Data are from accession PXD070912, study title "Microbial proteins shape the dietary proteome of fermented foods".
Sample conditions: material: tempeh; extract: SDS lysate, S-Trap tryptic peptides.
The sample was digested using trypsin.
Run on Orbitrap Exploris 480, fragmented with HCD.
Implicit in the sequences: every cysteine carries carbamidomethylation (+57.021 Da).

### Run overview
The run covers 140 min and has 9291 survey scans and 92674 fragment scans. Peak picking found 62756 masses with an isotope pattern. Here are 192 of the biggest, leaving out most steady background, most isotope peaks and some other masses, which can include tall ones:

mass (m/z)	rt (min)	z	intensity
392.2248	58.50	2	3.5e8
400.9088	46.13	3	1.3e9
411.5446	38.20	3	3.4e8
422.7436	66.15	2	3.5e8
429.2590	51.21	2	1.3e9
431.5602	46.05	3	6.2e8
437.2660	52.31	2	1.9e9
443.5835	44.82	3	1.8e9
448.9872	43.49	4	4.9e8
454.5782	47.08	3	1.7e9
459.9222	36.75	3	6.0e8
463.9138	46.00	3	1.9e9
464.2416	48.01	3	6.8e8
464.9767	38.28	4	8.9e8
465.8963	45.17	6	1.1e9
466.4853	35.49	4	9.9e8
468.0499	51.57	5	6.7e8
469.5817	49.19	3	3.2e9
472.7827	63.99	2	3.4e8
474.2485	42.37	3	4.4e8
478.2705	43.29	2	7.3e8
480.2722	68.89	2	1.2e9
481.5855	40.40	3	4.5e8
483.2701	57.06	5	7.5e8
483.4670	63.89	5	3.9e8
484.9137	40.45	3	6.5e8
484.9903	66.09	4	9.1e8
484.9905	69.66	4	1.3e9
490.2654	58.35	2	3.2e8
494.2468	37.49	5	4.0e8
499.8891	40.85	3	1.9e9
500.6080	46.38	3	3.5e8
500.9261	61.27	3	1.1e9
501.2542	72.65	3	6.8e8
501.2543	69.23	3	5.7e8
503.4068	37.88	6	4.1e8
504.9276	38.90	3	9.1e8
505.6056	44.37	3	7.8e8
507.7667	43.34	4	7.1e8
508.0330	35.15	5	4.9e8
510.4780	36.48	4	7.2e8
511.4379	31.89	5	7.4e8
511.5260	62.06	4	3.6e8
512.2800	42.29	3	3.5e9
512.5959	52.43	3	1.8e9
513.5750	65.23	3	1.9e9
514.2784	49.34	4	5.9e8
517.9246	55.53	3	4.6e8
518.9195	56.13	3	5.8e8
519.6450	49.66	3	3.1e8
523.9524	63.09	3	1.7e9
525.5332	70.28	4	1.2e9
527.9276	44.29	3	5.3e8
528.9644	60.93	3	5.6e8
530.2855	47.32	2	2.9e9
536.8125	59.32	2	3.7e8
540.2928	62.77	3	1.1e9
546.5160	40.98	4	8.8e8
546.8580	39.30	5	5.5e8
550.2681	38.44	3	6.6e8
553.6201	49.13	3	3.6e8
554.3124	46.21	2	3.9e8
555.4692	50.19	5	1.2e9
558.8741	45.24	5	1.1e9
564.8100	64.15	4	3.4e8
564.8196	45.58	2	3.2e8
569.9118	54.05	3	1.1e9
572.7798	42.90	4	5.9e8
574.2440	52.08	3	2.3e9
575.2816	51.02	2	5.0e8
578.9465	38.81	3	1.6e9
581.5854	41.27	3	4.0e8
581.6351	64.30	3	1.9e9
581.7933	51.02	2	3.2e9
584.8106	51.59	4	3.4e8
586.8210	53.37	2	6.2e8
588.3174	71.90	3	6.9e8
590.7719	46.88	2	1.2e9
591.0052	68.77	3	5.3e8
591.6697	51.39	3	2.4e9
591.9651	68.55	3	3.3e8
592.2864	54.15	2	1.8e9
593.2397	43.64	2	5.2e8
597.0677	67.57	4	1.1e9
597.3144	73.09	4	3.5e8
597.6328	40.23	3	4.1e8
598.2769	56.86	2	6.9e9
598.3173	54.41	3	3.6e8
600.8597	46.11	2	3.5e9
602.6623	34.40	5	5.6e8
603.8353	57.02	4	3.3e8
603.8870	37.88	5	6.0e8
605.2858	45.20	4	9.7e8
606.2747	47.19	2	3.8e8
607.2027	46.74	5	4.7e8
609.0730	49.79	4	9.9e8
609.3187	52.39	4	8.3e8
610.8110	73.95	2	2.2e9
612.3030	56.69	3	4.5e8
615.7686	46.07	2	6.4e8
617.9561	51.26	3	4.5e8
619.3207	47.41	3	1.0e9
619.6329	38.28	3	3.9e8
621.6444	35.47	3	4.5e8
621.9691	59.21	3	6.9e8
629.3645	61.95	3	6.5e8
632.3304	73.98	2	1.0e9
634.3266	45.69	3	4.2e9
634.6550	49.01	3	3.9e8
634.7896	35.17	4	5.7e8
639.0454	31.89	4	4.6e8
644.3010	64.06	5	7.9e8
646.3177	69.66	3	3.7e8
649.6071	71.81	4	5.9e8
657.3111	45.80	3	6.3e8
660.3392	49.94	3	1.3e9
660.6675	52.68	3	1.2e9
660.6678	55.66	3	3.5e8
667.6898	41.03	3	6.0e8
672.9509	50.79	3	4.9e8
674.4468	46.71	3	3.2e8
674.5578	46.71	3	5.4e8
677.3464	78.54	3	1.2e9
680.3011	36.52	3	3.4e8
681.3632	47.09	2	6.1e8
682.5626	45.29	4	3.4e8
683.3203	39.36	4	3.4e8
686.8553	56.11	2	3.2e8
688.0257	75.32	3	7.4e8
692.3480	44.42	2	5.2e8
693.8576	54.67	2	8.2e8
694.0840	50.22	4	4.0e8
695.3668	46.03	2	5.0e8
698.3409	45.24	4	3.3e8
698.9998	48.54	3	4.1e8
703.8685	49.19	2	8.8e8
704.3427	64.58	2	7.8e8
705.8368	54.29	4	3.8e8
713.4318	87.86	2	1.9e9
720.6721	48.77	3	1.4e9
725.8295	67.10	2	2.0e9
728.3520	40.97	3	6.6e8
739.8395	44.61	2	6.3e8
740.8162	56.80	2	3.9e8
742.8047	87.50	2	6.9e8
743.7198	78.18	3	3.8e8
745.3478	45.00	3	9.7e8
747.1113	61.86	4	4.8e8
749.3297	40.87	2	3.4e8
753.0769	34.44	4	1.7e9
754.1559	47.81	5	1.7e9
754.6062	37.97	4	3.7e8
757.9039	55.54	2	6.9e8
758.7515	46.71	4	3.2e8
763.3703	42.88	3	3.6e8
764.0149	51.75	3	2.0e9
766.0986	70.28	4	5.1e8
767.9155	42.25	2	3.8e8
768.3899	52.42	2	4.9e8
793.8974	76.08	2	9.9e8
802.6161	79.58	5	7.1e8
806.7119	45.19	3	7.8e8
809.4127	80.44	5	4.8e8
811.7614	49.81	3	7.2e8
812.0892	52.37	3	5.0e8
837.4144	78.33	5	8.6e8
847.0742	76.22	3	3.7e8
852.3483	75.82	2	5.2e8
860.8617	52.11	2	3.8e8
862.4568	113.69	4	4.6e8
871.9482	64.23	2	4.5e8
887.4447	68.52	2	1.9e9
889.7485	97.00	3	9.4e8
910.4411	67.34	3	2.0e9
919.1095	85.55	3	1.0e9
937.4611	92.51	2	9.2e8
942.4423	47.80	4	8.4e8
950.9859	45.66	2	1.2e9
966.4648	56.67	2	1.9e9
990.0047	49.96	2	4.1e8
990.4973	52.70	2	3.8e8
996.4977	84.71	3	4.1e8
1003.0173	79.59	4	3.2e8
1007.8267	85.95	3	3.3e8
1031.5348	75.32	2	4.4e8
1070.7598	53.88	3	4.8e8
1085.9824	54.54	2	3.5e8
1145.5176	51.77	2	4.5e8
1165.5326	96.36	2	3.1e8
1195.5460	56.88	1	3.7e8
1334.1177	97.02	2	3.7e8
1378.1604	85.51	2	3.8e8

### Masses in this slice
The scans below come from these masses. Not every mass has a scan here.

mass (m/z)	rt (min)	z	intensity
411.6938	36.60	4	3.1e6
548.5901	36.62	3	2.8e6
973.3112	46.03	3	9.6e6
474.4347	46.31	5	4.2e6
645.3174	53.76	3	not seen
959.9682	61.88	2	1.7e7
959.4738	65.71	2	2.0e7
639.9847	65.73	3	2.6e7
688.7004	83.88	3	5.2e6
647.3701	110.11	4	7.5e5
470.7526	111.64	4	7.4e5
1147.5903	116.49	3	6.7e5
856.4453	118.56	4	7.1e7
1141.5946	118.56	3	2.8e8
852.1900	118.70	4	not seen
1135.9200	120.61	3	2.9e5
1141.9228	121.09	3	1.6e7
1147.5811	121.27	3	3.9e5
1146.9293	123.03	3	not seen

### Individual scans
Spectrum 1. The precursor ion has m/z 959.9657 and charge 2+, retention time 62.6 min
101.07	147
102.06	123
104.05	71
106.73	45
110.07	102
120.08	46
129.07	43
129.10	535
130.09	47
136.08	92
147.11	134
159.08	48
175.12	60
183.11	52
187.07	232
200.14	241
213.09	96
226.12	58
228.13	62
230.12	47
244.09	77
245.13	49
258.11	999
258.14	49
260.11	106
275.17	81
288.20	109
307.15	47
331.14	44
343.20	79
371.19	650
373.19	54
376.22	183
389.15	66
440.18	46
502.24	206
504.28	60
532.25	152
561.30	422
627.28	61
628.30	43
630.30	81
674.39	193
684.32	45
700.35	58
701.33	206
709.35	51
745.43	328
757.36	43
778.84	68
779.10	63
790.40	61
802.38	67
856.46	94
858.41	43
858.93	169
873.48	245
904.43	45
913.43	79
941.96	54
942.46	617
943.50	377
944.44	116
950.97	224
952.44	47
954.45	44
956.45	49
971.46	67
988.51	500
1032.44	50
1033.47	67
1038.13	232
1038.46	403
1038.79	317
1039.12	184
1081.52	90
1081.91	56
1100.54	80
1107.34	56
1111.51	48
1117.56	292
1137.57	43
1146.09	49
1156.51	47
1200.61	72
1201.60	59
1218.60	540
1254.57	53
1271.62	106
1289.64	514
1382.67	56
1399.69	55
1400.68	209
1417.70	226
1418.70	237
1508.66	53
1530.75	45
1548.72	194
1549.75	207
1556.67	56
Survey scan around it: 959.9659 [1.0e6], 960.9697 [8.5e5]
Best candidate: DAALMQATEN[Deamidated]QALGQTQK (prob. 98%)
Assigned peaks: 258.11 = b3+; 371.19 = b4+; 1218.60 = y11+; 129.10 = y1-H2O+; 1289.64 = y12+; 988.51 = y9+; 561.30 = y5+; 745.43 = y7+; 1117.56 = y10+; 873.48 = y8+; 1418.70 = y13+ iso1; 187.07 = b2+; 1417.70 = y13+; 950.97 = parent-H2O++; 1400.68 = y13-NH3+; 701.33 = b7+; 502.24 = b5+; 376.22 = y3+; 101.07 = imm(Q); 147.11 = y1+; 102.06 = imm(E); 1271.62 = y12-H2O+; 260.11 = int(MQ); 275.17 = y2+; 630.30 = b6+; 343.20 = a4+; 244.09 = int(N[Deamidated]Q); 104.05 = imm(M); 802.38 = b8+; 504.28 = y4+; 700.35 = y13-H2O++; 1399.69 = y13-H2O+; 373.19 = int(LMQ); 709.35 = y13++; 245.13 = int(LM); 159.08 = a2+; 130.09 = y1-NH3+; 1156.51 = b11-H2O+; 230.12 = a3+; 331.14 = int(MQA); 858.41 = y16-NH3++

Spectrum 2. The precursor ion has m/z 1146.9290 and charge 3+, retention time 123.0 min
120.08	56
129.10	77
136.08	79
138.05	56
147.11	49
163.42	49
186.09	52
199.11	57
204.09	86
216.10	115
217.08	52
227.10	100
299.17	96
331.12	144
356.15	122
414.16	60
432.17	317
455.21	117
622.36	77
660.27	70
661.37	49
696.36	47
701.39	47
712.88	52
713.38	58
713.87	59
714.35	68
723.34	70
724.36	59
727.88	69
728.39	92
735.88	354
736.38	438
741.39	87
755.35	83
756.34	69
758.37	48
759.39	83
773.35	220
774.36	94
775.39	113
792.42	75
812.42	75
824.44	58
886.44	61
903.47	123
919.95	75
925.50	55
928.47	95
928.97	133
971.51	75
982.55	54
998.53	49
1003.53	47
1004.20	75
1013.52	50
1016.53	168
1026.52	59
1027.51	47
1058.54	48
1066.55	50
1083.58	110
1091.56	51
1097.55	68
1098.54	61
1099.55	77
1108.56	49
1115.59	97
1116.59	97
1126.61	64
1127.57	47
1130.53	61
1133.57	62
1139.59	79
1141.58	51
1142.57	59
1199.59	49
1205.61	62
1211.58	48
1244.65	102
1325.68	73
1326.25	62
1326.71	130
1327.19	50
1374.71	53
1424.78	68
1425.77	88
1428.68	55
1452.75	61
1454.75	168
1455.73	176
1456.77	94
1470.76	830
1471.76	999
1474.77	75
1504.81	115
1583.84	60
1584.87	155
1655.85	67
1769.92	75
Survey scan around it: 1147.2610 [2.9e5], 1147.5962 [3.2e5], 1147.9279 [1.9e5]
Best candidate: TNDTPMIGTLAGANSLLNALPEEVIQH[Oxidation]TFNLK (prob. 40%); alternatively another sequence or form (prob. 60%)
Assigned peaks: 1471.76 = y12+ iso1; 1470.76 = y12+; 736.38 = y12++ iso1; 735.88 = y12++; 432.17 = b4+; 773.35 = b7+; 331.12 = b3+; 903.47 = y7+; 356.15 = int(PEE); 455.21 = int(PEEV); 216.10 = b2+; 1244.65 = y10+; 299.17 = int(LNA); 622.36 = y5+; 129.10 = y1-H2O+; 792.42 = y13++; 660.27 = b6+; 886.44 = y7-NH3+; 1452.75 = y12-H2O+; 1583.84 = y13+; 414.16 = b4-H2O+; 120.08 = imm(F); 147.11 = y1+; 998.53 = y8-H2O+; 758.37 = y6-NH3+; 696.36 = int(PEEVIQ)

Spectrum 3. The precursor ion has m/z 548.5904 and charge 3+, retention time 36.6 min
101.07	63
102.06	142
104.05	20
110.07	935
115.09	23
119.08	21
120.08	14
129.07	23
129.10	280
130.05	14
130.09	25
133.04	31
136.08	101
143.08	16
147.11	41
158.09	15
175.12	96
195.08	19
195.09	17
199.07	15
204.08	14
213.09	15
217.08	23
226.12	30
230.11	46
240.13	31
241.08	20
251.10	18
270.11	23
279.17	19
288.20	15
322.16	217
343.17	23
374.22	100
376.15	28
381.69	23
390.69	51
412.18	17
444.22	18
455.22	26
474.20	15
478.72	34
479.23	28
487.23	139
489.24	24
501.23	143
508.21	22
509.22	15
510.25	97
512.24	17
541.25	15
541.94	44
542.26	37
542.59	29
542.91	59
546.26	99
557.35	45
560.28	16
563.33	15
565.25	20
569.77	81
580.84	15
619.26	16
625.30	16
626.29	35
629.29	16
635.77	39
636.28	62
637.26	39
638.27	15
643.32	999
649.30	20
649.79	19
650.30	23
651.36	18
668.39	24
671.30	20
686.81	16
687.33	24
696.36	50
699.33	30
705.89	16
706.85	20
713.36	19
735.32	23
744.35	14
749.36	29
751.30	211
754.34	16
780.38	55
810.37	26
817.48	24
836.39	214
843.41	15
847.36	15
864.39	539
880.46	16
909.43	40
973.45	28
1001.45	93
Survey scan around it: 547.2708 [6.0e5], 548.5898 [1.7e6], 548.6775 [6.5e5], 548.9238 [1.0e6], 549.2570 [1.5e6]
Best candidate: DRDSYNLHPGDAQR (prob. 99%)
Assigned peaks: 643.32 = y6+; 110.07 = imm(H); 864.39 = b7+; 322.16 = y6++; 836.39 = a7+; 751.30 = b6+; 501.23 = b8++; 136.08 = imm(Y); 374.22 = y3+; 546.26 = y5+; 510.25 = y13+++; 175.12 = y1+; 1001.45 = b8+; 101.07 = imm(Q); 542.91 = parent-NH3+++; 780.38 = y7+; 390.69 = y7++; 637.26 = b5+; 635.77 = b11++; 626.29 = y6-NH3+; 542.59 = parent-H2O+++; 973.45 = a8+; 376.15 = b6++; 489.24 = y4+; 735.32 = b13++; 381.69 = y7-H2O++; 270.11 = int(PGD); 251.10 = int(SY); 686.81 = y12++; 625.30 = y6-H2O+; 847.36 = b7-NH3+; 158.09 = y1-NH3+

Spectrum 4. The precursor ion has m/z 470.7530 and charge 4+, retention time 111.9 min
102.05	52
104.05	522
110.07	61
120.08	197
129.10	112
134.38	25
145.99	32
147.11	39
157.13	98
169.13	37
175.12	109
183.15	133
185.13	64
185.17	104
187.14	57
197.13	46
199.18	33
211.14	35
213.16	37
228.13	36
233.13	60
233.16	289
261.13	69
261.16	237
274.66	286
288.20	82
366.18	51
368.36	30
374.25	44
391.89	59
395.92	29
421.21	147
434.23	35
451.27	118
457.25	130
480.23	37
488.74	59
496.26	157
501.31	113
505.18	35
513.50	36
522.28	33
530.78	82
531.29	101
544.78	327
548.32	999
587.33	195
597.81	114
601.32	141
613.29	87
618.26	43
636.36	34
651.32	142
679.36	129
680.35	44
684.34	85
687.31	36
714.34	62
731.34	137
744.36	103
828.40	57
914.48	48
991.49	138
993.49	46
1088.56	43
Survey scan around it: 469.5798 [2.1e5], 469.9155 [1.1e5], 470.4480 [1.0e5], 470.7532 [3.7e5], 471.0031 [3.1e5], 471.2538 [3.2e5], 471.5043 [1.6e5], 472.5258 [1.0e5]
Best candidate: LFLLDHHDPIMPYLR (prob. 99%)
Assigned peaks: 548.32 = y4+; 104.05 = imm(M); 544.78 = b9++; 233.16 = a2+; 274.66 = y4++; 261.16 = b2+; 120.08 = imm(F); 496.26 = b8++; 601.32 = b10++; 991.49 = b8+; 183.15 = int(PI-CO); 679.36 = y5+; 451.27 = y3+; 175.12 = y1+; 531.29 = y4-NH3+; 288.20 = y2+; 261.13 = int(PY); 110.07 = imm(H); 366.18 = int(LDH); 374.25 = b3+; 1088.56 = b9+; 211.14 = int(PI); 505.18 = int(DHHD); 434.23 = y3-NH3+

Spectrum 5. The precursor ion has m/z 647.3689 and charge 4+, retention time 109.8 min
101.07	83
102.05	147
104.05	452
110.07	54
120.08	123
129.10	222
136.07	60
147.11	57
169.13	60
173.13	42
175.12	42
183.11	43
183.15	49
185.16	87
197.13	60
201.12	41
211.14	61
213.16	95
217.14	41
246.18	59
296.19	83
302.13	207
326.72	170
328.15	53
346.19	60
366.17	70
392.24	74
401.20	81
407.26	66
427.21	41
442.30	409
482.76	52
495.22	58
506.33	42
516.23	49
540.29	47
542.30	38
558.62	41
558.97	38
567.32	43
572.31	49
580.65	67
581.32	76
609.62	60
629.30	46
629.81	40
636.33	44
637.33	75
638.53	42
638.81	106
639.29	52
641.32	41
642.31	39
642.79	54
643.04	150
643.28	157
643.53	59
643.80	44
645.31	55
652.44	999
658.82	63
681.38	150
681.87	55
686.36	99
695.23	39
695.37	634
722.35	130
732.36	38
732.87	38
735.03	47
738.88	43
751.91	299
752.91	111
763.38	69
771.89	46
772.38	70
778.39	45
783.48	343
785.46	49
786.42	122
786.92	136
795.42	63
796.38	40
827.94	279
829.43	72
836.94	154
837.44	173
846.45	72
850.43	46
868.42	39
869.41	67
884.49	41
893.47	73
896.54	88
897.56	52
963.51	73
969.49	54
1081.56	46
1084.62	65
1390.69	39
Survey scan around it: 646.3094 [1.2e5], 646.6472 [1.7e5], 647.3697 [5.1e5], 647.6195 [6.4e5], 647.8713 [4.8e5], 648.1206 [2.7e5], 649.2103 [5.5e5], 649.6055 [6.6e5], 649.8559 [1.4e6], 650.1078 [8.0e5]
Best candidate: DLHEGGIKLPTEVISTIMPLPVVK (prob. 99%)
Assigned peaks: 652.44 = y6+; 695.37 = b13++; 104.05 = imm(M); 442.30 = y4+; 783.48 = y7+; 751.91 = b14++; 129.10 = y1-H2O+; 837.44 = b16-NH3++; 326.72 = y6++; 836.94 = b16-H2O++; 102.05 = imm(E); 786.92 = b15-NH3++; 722.35 = b7+; 786.42 = b15-H2O++; 686.36 = b13-H2O++; 581.32 = b11++; 637.33 = b12-NH3++; 392.24 = y7++; 963.51 = b9+; 366.17 = b3+; 795.42 = b15++; 211.14 = int(LP); 169.13 = int(PV-CO); 197.13 = int(PV); 246.18 = y2+; 495.22 = b4+; 147.11 = y1+; 110.07 = imm(H); 328.15 = int(PTE); 183.15 = int(LP-CO); 572.31 = b11-H2O++; 850.43 = b8+; 173.13 = y3++; 506.33 = int(PLPVV); 201.12 = a2+

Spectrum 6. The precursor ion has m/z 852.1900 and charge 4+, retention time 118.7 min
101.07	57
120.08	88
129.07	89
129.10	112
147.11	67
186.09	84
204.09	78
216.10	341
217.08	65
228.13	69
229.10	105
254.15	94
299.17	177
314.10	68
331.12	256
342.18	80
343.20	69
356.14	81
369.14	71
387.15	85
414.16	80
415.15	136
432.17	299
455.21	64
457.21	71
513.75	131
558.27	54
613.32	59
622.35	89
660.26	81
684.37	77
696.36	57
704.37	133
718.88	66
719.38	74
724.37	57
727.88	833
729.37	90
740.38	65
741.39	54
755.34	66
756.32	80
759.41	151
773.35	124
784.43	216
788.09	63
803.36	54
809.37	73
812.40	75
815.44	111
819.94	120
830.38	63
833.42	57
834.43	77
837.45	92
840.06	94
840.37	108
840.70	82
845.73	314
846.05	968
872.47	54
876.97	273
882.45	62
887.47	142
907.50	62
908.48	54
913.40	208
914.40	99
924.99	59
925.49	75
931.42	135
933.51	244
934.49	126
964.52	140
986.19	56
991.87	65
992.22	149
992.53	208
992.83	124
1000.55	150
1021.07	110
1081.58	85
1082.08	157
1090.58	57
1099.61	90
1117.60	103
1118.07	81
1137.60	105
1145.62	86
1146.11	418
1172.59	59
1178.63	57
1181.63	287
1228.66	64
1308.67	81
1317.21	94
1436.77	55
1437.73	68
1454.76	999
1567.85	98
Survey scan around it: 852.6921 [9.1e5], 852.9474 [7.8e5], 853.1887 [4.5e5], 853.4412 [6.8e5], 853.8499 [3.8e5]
Best candidate: none found

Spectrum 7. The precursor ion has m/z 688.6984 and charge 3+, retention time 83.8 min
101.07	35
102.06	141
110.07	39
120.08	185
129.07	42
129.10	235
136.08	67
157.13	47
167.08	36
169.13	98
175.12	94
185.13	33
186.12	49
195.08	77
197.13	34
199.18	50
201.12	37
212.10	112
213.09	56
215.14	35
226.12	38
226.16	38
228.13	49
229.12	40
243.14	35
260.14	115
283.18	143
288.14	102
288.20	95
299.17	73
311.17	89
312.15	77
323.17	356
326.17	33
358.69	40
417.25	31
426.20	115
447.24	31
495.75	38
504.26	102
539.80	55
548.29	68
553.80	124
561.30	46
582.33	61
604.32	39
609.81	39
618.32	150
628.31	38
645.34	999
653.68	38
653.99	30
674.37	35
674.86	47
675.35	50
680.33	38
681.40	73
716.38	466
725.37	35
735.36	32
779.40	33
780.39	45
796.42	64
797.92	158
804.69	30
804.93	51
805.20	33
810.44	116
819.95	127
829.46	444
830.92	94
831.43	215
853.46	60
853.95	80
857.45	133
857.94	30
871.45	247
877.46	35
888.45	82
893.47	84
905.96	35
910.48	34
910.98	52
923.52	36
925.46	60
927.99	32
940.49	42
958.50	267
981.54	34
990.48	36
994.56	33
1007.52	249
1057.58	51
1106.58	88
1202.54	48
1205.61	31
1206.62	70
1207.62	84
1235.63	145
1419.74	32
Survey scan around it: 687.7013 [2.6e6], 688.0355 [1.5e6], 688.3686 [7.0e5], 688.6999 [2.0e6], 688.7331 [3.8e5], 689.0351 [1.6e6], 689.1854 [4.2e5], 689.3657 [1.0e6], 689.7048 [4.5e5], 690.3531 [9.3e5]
Best candidate: GGPVDPKELNVELAPMEIR (prob. 99%)
Assigned peaks: 645.34 = y5+; 716.38 = y6+; 829.46 = y7+; 323.17 = y5++; 958.50 = y8+; 1007.52 = b10+; 618.32 = b12++; 1235.63 = b12+; 283.18 = a4+; 102.06 = imm(E); 819.95 = y14++; 553.80 = b11++; 426.20 = b5+; 212.10 = b3+; 504.26 = b10++; 169.13 = int(PV-CO); 288.20 = y2+; 175.12 = y1+; 311.17 = b4+; 1106.58 = b11+; 893.47 = b9+; 312.15 = int(PVD); 681.40 = int(PKELNV); 548.29 = y4+; 582.33 = int(PKELN); 213.09 = int(DP); 1057.58 = y9+; 675.35 = b13++ iso1; 228.13 = int(LN); 674.86 = b13++; 157.13 = int(LA-CO); 780.39 = b8+; 940.49 = y8-H2O+; 229.12 = int(VE); 358.69 = y6++; 609.81 = b12-NH3++; 226.16 = int(PK); 628.31 = y5-NH3+; 495.75 = b10-NH3++; 201.12 = int(VE-CO); 990.48 = b10-NH3+; 877.46 = y15++; 197.13 = int(PV); 185.13 = int(LA); 326.17 = b7++; 1419.74 = b14+; 417.25 = y3+; 447.24 = b9++

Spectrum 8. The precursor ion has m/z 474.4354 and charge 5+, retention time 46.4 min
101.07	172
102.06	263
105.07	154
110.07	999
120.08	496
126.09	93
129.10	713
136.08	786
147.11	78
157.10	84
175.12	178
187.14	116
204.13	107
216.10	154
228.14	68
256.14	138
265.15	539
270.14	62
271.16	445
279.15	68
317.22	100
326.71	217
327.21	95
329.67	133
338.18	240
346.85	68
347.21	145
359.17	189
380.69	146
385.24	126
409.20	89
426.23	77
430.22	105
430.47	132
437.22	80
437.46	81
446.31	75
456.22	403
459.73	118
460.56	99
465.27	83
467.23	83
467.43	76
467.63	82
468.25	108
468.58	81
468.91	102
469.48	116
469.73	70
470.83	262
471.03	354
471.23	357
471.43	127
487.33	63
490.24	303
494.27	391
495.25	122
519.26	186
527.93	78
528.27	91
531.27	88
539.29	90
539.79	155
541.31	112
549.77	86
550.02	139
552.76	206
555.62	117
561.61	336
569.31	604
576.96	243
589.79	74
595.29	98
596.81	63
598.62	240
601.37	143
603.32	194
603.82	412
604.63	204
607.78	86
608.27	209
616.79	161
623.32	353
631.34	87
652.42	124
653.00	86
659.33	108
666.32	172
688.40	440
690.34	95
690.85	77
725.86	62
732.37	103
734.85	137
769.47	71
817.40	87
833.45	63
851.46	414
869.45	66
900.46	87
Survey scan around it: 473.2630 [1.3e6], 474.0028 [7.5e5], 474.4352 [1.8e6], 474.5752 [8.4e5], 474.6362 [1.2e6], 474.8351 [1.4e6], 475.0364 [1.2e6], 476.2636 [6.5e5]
Best candidate: HKGSFETIHVQDATGHEFATR (prob. 98%)
Assigned peaks: 110.07 = imm(H); 120.08 = imm(F); 494.27 = y4+; 471.23 = parent-H2O^5 iso2; 471.03 = parent-H2O^5 iso1; 623.32 = y5+; 561.61 = y15+++; 490.24 = y13+++; 102.06 = imm(E); 470.83 = parent-H2O^5; 608.27 = y11-NH3++; 552.76 = y10++; 604.63 = y16+++; 519.26 = b9++; 175.12 = y1+; 666.32 = y12++; 101.07 = imm(Q); 616.79 = y11++; 380.69 = y6++; 347.21 = y3+; 734.85 = y13++; 471.43 = parent-H2O^5 iso3; 459.73 = y8++; 460.56 = b12+++; 690.34 = b12++; 528.27 = y14+++ iso1; 409.20 = y7++; 900.46 = b8+; 817.40 = y7+; 607.78 = y11-H2O++; 527.93 = y14+++; 279.15 = b5++; 270.14 = b5-H2O++; 725.86 = b13++

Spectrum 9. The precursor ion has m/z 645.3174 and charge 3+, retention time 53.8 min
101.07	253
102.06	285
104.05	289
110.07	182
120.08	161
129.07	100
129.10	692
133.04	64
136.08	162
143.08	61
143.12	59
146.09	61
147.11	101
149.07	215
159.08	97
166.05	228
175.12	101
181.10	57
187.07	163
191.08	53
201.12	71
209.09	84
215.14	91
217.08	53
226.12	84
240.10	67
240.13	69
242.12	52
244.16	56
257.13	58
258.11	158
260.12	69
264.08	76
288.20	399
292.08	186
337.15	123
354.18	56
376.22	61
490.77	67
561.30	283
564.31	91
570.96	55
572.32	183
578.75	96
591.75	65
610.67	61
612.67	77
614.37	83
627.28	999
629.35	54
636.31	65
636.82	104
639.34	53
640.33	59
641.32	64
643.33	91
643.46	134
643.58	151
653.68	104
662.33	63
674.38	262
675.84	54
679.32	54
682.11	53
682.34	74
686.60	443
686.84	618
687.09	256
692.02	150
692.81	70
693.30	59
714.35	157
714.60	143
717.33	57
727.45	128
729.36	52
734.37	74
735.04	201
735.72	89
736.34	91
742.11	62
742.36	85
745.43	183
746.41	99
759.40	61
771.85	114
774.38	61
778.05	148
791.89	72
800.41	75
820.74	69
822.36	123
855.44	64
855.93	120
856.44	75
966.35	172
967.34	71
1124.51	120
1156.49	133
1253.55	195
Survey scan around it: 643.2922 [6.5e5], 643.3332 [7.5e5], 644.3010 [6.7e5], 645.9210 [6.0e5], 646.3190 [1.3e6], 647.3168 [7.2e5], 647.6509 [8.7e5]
Against scan 1, this peptide measures about 15.01 Da heavier. Recurring here: that scan's b2+, b3+, y1+, y3+, y5+ and y7+.
Best candidate: DAALM[Oxidation]QATENQALGQTQK (prob. 90%)
Assigned peaks: 129.10 = y1-H2O+; 104.05 = imm(M); 102.06 = imm(E); 561.30 = y5+; 674.38 = y6+; 101.07 = imm(Q); 745.43 = y7+; 187.07 = b2+; 258.11 = b3+; 147.11 = y1+; 159.08 = a2+; 856.44 = y8-NH3+; 240.10 = b3-H2O+; 636.31 = y12-NH3++; 376.22 = y3+; 717.33 = b7+

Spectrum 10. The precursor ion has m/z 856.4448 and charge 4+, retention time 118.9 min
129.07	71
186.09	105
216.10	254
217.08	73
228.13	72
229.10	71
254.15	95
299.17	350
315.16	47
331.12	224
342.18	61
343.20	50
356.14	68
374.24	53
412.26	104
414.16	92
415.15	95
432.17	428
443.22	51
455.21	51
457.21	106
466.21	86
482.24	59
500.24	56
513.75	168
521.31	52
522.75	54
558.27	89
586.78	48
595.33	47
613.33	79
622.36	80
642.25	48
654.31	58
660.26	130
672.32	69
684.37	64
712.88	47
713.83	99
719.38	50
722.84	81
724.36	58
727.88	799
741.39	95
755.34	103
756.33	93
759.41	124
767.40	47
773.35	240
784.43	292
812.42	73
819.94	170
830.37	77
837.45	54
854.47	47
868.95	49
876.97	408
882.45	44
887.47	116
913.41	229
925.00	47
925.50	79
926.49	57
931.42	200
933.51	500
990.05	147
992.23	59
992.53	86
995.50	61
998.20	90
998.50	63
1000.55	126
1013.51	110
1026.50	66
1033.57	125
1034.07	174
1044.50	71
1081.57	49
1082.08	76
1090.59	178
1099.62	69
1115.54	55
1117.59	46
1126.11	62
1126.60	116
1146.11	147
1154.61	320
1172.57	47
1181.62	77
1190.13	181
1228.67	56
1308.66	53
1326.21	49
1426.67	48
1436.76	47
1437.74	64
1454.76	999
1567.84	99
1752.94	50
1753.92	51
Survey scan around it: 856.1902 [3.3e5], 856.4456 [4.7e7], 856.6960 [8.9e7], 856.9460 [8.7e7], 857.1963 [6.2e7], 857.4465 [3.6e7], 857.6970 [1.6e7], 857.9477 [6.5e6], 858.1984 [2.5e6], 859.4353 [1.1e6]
Best candidate: TNDTPMIGTLAGANSLLNALPEEVIQHTFNLK (prob. 99%)
Assigned peaks: 1454.76 = y12+; 727.88 = y12++; 933.51 = y16++; 432.17 = b4+; 876.97 = y15++; 299.17 = int(LNA); 1154.61 = y21++; 784.43 = y13++; 216.10 = b2+; 773.35 = b7+; 913.41 = b9-H2O+; 331.12 = b3+; 931.42 = b9+; 1190.13 = y22++; 1090.59 = y19++; 1034.07 = y18++ iso1; 819.94 = y14++; 990.05 = y17++; 1146.11 = y21-NH3++; 660.26 = b6+; 1000.55 = y8+; 1033.57 = y18++; 759.41 = y6+; 887.47 = y7+; 186.09 = int(AN); 412.26 = int(LLNA); 755.34 = b7-H2O+; 1567.84 = y13+; 415.15 = b4-NH3+; 756.33 = b7-NH3+; 414.16 = b4-H2O+; 622.36 = y5+; 925.50 = y16-NH3++ iso1; 830.37 = b8+; 1181.62 = y22-NH3++; 1082.08 = y19-NH3++; 217.08 = int(DT); 228.13 = int(LN); 1044.50 = b10+; 229.10 = int(PM); 129.07 = int(AG); 1099.62 = y9+; 356.14 = int(PEE); 1026.50 = b10-H2O+; 1437.74 = y12-NH3+; 1126.11 = y20++; 342.18 = int(PMI); 1228.67 = y10+; 1115.54 = b11+; 374.24 = y3+; 521.31 = y4+; 455.21 = int(PEEV); 343.20 = int(GTLA); 719.38 = y12-NH3++; 1081.57 = y19-H2O++; 1426.67 = b15-H2O+; 642.25 = b6-H2O+; 1436.76 = y12-H2O+; 925.00 = y16-NH3++; 315.16 = int(NSL); 1172.57 = b12+; 1117.59 = y20-NH3++

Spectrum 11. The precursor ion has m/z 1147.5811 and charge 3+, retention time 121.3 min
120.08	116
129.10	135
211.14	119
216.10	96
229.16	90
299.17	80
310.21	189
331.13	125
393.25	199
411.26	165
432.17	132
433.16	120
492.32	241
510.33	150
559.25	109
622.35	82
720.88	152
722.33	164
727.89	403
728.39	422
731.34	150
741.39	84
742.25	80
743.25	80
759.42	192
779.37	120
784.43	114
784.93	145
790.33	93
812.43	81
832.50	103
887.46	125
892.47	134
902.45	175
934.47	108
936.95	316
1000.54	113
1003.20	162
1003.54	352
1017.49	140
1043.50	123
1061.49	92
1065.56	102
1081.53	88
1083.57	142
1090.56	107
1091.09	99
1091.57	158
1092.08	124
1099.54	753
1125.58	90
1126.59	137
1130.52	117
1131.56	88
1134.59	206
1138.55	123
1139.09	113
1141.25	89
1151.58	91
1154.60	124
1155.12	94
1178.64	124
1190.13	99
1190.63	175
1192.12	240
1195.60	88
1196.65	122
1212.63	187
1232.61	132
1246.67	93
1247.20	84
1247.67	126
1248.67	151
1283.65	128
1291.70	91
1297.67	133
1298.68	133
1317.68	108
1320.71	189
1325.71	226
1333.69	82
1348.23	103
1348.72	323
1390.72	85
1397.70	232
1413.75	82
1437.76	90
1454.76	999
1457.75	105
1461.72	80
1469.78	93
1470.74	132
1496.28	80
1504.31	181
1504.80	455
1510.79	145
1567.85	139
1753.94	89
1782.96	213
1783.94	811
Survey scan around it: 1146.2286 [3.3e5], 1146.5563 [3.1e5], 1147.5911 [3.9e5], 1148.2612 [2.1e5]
Best candidate: TN[Deamidated]DTPM[Oxidation]IGTLAGANSLLN[Deamidated]ALPEEVIQHTFNLK (prob. 20%); alternatively TNDTPM[Oxidation]IGTLAGANSLLN[Deamidated]ALPEEVIQHTFNLK via the M+1 peak (prob. 10%); alternatively another sequence or form (prob. 70%)
Assigned peaks (top candidate): 1454.76 = y12+; 1504.80 = y28++; 728.39 = y12++ iso1; 727.89 = y12++; 759.42 = y6+; 1190.63 = y22++; 784.93 = y13++ iso1; 1567.85 = y13+; 1126.59 = y20++; 129.10 = y1-H2O+; 887.46 = y7+; 433.16 = b4+; 120.08 = imm(F); 784.43 = y13++; 1000.54 = y8+; 1317.68 = y25-NH3++; 1091.09 = y19++; 1155.12 = y21++; 790.33 = b7+; 1061.49 = b10+; 1437.76 = y12-NH3+; 1753.94 = y15+; 1247.20 = y23++; 622.35 = y5+; 1496.28 = y28-NH3++

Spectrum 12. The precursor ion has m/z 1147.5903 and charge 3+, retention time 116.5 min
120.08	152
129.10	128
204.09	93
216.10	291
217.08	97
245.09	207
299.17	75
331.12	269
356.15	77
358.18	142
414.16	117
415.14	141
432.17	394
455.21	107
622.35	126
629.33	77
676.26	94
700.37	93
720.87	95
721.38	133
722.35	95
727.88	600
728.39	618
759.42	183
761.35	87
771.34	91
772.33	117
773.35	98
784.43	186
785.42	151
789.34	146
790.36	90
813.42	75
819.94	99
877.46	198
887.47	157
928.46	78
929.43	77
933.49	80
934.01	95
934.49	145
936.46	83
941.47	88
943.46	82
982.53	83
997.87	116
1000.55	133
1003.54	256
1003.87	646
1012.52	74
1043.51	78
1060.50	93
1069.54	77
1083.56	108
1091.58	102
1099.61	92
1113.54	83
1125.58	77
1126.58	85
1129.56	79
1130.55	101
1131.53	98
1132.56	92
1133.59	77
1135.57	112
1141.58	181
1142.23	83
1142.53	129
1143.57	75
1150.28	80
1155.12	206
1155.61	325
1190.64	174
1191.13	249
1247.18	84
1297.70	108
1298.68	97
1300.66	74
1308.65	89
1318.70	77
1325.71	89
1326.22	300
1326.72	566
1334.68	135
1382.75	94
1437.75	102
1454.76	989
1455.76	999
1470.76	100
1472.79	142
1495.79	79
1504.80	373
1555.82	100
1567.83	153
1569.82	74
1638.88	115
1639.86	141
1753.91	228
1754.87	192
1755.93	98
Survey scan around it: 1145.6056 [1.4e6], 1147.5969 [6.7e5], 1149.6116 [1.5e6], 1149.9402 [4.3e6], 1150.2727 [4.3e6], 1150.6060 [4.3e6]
Best candidate: TNDTPM[Oxidation]IGTLAGANSLLN[Deamidated]ALPEEVIQHTFNLK via the M+1 peak (prob. 90%)
Assigned peaks: 1455.76 = y12+ iso1; 1454.76 = y12+; 728.39 = y12++ iso1; 727.88 = y12++; 1326.72 = y25++ iso1; 432.17 = b4+; 1504.80 = y28++; 1326.22 = y25++; 216.10 = b2+; 331.12 = b3+; 1753.91 = y15+; 245.09 = int(PM[Oxidation]); 1155.12 = y21++; 877.46 = y15++; 784.43 = y13++; 759.42 = y6+; 1141.58 = parent-NH3+++; 1190.64 = y22++; 887.47 = y7+; 1567.83 = y13+; 120.08 = imm(F); 789.34 = b7+; 358.18 = int(PM[Oxidation]I); 1472.79 = y28-CH4SO++; 415.14 = b4-NH3+; 1000.55 = y8+; 129.10 = y1-H2O+; 622.35 = y5+; 414.16 = b4-H2O+; 772.33 = b7-NH3+; 1638.88 = y14+; 1297.70 = y24++; 455.21 = int(PEEV); 1437.75 = y12-NH3+; 819.94 = y14++; 1131.53 = b11+; 217.08 = int(DT); 934.01 = y16++; 676.26 = b6+; 1382.75 = y26++; 1060.50 = b10+; 1099.61 = y9+; 771.34 = b7-H2O+; 761.35 = a7+; 1126.58 = y20++; 1247.18 = y23++; 1113.54 = b11-H2O+; 1495.79 = y28-H2O++; 356.15 = int(PEE); 629.33 = int(PM[Oxidation]IGTL)

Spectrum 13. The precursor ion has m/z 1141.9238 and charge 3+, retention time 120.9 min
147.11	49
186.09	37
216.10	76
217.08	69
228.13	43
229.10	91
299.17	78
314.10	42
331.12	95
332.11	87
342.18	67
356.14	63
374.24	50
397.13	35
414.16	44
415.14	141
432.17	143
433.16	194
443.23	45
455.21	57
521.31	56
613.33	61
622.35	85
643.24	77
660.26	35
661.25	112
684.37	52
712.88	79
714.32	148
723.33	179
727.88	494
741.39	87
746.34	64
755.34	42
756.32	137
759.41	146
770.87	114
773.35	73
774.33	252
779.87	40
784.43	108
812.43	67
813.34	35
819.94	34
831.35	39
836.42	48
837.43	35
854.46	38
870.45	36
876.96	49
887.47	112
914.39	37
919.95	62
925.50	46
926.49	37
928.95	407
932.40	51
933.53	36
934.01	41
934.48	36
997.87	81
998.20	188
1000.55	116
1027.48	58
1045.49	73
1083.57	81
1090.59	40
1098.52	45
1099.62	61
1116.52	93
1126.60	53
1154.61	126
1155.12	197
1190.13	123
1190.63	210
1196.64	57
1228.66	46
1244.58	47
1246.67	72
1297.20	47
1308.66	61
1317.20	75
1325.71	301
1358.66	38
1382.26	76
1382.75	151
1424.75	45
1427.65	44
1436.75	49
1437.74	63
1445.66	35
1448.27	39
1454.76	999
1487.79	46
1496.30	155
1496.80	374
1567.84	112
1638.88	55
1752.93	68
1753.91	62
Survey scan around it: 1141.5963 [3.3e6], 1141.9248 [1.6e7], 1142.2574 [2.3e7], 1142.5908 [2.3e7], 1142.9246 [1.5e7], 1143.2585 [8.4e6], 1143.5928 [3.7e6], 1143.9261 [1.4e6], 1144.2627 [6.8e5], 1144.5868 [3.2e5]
Relative to scan 10, this peptide measures about 1.00 Da heavier. Recurring here: scan 10's y12++, y13+, y13++, y14++, y15++, y19++, y21++ and y22++. Shifted by that mass: scan 10's b6+ to 661.25, b7+ to 774.33, b8+ to 831.35, b9+ to 932.40, b10+ to 1045.49.
Best candidate: TN[Deamidated]DTPMIGTLAGANSLLNALPEEVIQHTFNLK (prob. 90%)
Assigned peaks: 1454.76 = y12+; 727.88 = y12++; 1496.80 = y28++ iso1; 1325.71 = y25++; 774.33 = b7+; 1190.63 = y22++ iso1; 1155.12 = y21++ iso1; 433.16 = b4+; 1496.30 = y28++; 1382.75 = y26++ iso1; 759.41 = y6+; 415.14 = b4-H2O+; 756.32 = b7-H2O+; 1154.61 = y21++; 1190.13 = y22++; 1000.55 = y8+; 887.47 = y7+; 1567.84 = y13+; 661.25 = b6+; 784.43 = y13++; 1116.52 = b11+; 229.10 = int(PM); 332.11 = b3+; 622.35 = y5+; 299.17 = int(LNA); 643.24 = b6-H2O+; 1382.26 = y26++; 1317.20 = y25-NH3++; 1045.49 = b10+; 1246.67 = y23++; 217.08 = b2+; 1752.93 = y15+; 342.18 = int(PMI); 746.34 = a7+; 1437.74 = y12-NH3+; 356.14 = int(PEE); 1099.62 = y9+; 1027.48 = b10-H2O+; 455.21 = int(PEEV); 521.31 = y4+; 1638.88 = y14+; 932.40 = b9+; 374.24 = y3+; 876.96 = y15++; 147.11 = y1+; 1436.75 = y12-H2O+; 1244.58 = b13+; 1297.20 = y24++; 1228.66 = y10+; 1487.79 = y28-NH3++; 443.23 = int(TPMI); 1098.52 = b11-H2O+; 1427.65 = b15-H2O+; 228.13 = int(LN); 314.10 = b3-H2O+; 1090.59 = y19++; 831.35 = b8+; 914.39 = b9-H2O+; 186.09 = int(AN); 870.45 = y7-NH3+; 1445.66 = b15+; 813.34 = b8-H2O+; 819.94 = y14++

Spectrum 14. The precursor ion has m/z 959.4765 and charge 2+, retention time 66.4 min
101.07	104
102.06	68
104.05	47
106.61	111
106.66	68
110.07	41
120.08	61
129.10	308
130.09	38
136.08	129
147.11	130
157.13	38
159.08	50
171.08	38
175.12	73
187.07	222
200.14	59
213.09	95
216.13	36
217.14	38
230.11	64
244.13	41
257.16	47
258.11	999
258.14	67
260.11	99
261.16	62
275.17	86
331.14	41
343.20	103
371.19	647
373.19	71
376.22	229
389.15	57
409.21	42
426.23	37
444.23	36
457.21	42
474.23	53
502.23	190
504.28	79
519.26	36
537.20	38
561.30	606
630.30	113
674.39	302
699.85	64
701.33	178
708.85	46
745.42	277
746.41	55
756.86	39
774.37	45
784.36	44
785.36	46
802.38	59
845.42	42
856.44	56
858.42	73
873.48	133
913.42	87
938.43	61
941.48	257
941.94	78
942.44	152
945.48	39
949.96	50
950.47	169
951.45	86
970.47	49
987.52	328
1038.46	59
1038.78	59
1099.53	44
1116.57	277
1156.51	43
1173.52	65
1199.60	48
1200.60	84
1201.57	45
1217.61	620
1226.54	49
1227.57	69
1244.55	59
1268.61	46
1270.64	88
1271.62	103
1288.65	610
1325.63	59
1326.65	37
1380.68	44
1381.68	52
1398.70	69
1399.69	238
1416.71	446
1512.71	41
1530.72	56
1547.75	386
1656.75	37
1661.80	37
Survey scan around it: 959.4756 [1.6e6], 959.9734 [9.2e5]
Relative to scan 1, the neutral mass is about 0.98 Da lighter. Recurring here: scan 1's b8+, y1+, y2+, y3+, y4+, y5+, y7+ and y8+. Shifted by that mass: that scan's y9+ to 987.52, y10+ to 1116.57, y11+ to 1217.61, y12+ to 1288.65, y13+ to 1416.71.
Best candidate: DAALMQATENQALGQTQK (prob. 99%)
Assigned peaks: 258.11 = b3+; 371.19 = b4+; 1217.61 = y11+; 1288.65 = y12+; 561.30 = y5+; 1416.71 = y13+; 1547.75 = y14+; 987.52 = y9+; 129.10 = y1-H2O+; 674.39 = y6+; 1116.57 = y10+; 745.42 = y7+; 1399.69 = y13-NH3+; 376.22 = y3+; 187.07 = b2+; 502.23 = b5+; 701.33 = b7+; 950.47 = parent-H2O++; 873.48 = y8+; 147.11 = y1+; 630.30 = b6+; 101.07 = imm(Q); 1271.62 = y12-NH3+; 343.20 = a4+; 260.11 = int(MQ); 1270.64 = y12-H2O+; 913.42 = b9-H2O+; 275.17 = y2+; 1200.60 = y11-NH3+; 504.28 = y4+; 373.19 = int(LMQ); 1398.70 = y13-H2O+; 102.06 = imm(E); 258.14 = y2-NH3+; 1173.52 = b11+; 699.85 = y13-H2O++; 230.11 = a3+; 802.38 = b8+; 1244.55 = b12+; 1530.72 = y14-NH3+; 159.08 = a2+; 1226.54 = b12-H2O+; 1199.60 = y11-H2O+; 104.05 = imm(M); 257.16 = y2-H2O+; 708.85 = y13++; 774.37 = y14++; 1099.53 = y10-NH3+; 784.36 = b8-H2O+; 1156.51 = b11-NH3+; 331.14 = int(MQA); 130.09 = y1-NH3+; 444.23 = int(ALMQ)

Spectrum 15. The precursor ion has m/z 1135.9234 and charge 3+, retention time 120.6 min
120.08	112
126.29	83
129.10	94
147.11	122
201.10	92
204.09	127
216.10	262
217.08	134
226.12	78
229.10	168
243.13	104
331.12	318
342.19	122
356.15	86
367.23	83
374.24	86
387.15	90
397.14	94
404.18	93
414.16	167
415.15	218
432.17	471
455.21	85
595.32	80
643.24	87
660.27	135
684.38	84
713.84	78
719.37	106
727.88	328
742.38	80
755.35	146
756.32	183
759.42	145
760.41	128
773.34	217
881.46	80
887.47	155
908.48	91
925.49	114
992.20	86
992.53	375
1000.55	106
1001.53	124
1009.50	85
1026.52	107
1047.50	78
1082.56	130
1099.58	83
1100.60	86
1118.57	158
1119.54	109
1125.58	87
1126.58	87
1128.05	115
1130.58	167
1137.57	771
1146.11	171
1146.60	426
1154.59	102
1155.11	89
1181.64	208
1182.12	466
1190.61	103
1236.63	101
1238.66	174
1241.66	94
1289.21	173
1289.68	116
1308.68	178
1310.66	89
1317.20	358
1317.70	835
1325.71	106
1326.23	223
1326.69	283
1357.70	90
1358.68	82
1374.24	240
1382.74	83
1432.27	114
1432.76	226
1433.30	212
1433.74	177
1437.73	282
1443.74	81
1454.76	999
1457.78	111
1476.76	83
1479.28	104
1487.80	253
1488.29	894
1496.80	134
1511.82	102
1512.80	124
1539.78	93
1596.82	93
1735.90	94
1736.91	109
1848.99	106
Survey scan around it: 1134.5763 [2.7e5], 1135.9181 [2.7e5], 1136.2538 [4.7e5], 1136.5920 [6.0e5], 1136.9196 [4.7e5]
Compared with scan 10, the neutral mass is about 17.00 Da lighter. Shared peaks include scan 10's b6+, b7+, y3+, y6+, y7+, y8+, y12+ and y12++. Shifted by that mass, divided by the ion's charge: scan 10's y21++ to 1146.11, y22++ to 1181.64.
Best candidate: TNDTPMIGTLAGANSLLN[Ammonia-loss]ALPEEVIQHTFNLK (prob. 60%); alternatively TNDTPMIGTLAGAN[Ammonia-loss]SLLNALPEEVIQHTFNLK (prob. 10%); alternatively another sequence or form (prob. 30%)
Assigned peaks (top candidate): 1454.76 = y12+; 1317.70 = y25++ iso1; 432.17 = b4+; 1146.60 = y21++ iso1; 1317.20 = y25++; 727.88 = y12++; 331.12 = b3+; 1437.73 = y12-NH3+; 216.10 = b2+; 1487.80 = y28++; 415.15 = b4-NH3+; 773.34 = b7+; 1181.64 = y22++; 756.32 = b7-NH3+; 1308.68 = y25-NH3++; 1146.11 = y21++; 414.16 = b4-H2O+; 887.47 = y7+; 755.35 = b7-H2O+; 759.42 = y6+; 660.27 = b6+; 147.11 = y1+; 342.19 = int(PMI); 120.08 = imm(F); 1736.91 = y15+ iso1; 719.37 = y12-NH3++; 1000.55 = y8+; 1848.99 = y16+; 1479.28 = y28-NH3++; 129.10 = y1-H2O+; 1735.90 = y15+; 1357.70 = y11+; 643.24 = b6-NH3+; 356.15 = int(PEE); 374.24 = y3+; 455.21 = int(PEEV); 742.38 = y6-NH3+

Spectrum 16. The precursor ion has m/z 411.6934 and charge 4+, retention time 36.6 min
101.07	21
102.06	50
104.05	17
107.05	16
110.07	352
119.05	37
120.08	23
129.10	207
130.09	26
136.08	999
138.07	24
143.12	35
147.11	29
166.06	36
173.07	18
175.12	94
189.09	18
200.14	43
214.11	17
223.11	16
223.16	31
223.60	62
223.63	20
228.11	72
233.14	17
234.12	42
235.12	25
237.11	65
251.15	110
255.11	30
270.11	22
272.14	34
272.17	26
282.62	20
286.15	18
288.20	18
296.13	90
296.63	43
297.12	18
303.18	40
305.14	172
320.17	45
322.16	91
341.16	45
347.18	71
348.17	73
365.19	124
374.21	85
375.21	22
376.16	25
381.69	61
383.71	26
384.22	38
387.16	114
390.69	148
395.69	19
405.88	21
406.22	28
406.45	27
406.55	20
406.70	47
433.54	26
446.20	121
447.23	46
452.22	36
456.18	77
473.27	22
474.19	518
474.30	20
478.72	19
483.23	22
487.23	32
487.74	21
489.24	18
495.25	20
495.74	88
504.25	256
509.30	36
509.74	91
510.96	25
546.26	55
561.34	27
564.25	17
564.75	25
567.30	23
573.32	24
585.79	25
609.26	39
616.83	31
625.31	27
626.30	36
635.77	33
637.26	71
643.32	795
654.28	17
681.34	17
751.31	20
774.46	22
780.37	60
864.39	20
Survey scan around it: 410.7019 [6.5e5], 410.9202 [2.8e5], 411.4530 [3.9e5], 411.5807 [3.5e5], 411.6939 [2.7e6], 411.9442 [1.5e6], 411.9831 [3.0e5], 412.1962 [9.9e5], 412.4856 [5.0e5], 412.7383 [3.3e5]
Same neutral mass as scan 3, in a different charge state and at about the same time. The peaks in common include scan 3's y1+, y3+, y4+, y5+, y6+, y6++, y7+ and y7++.
Best candidate: DRDSYNLHPGDAQR (prob. 99%)
Assigned peaks: 136.08 = imm(Y); 643.32 = y6+; 474.19 = b4+; 110.07 = imm(H); 504.25 = y9++; 390.69 = y7++; 365.19 = int(NLH); 446.20 = a4+; 387.16 = b3+; 251.15 = int(LH); 175.12 = y1+; 322.16 = y6++; 495.74 = y9-NH3++; 374.21 = y3+; 456.18 = b4-H2O+; 637.26 = b5+; 381.69 = y7-H2O++; 780.37 = y7+; 546.26 = y5+; 447.23 = y8++; 303.18 = y2+; 609.26 = a5+; 272.14 = b2+; 635.77 = b11++; 223.16 = int(LH-CO); 255.11 = b2-NH3+; 625.31 = y6-H2O+; 235.12 = int(HP); 585.79 = y10++; 270.11 = int(PGD); 101.07 = imm(Q); 864.39 = b7+; 751.31 = b6+; 495.25 = y9-H2O++; 489.24 = y4+; 286.15 = y2-NH3+

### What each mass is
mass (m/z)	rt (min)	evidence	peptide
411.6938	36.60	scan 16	DRDSYNLHPGDAQR
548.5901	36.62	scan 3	DRDSYNLHPGDAQR
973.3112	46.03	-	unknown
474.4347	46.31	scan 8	HKGSFETIHVQDATGHEFATR
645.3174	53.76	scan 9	DAALM[Oxidation]QATENQALGQTQK
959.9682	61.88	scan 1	DAALMQATEN[Deamidated]QALGQTQK
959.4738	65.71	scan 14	DAALMQATENQALGQTQK
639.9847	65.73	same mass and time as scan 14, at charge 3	DAALMQATENQALGQTQK
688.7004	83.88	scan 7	GGPVDPKELNVELAPMEIR
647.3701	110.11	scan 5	DLHEGGIKLPTEVISTIMPLPVVK
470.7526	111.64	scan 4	LFLLDHHDPIMPYLR
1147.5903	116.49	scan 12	TNDTPM[Oxidation]IGTLAGANSLLN[Deamidated]ALPEEVIQHTFNLK via the M+1 peak
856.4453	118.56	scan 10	TNDTPMIGTLAGANSLLNALPEEVIQHTFNLK
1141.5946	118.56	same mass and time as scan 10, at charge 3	TNDTPMIGTLAGANSLLNALPEEVIQHTFNLK
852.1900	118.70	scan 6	unknown
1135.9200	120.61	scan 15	TNDTPMIGTLAGANSLLN[Ammonia-loss]ALPEEVIQHTFNLK (uncertain)
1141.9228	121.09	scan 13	TN[Deamidated]DTPMIGTLAGANSLLNALPEEVIQHTFNLK
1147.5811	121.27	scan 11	TN[Deamidated]DTPM[Oxidation]IGTLAGANSLLN[Deamidated]ALPEEVIQHTFNLK (only a guess)
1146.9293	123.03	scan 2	TNDTPMIGTLAGANSLLNALPEEVIQH[Oxidation]TFNLK (only a guess)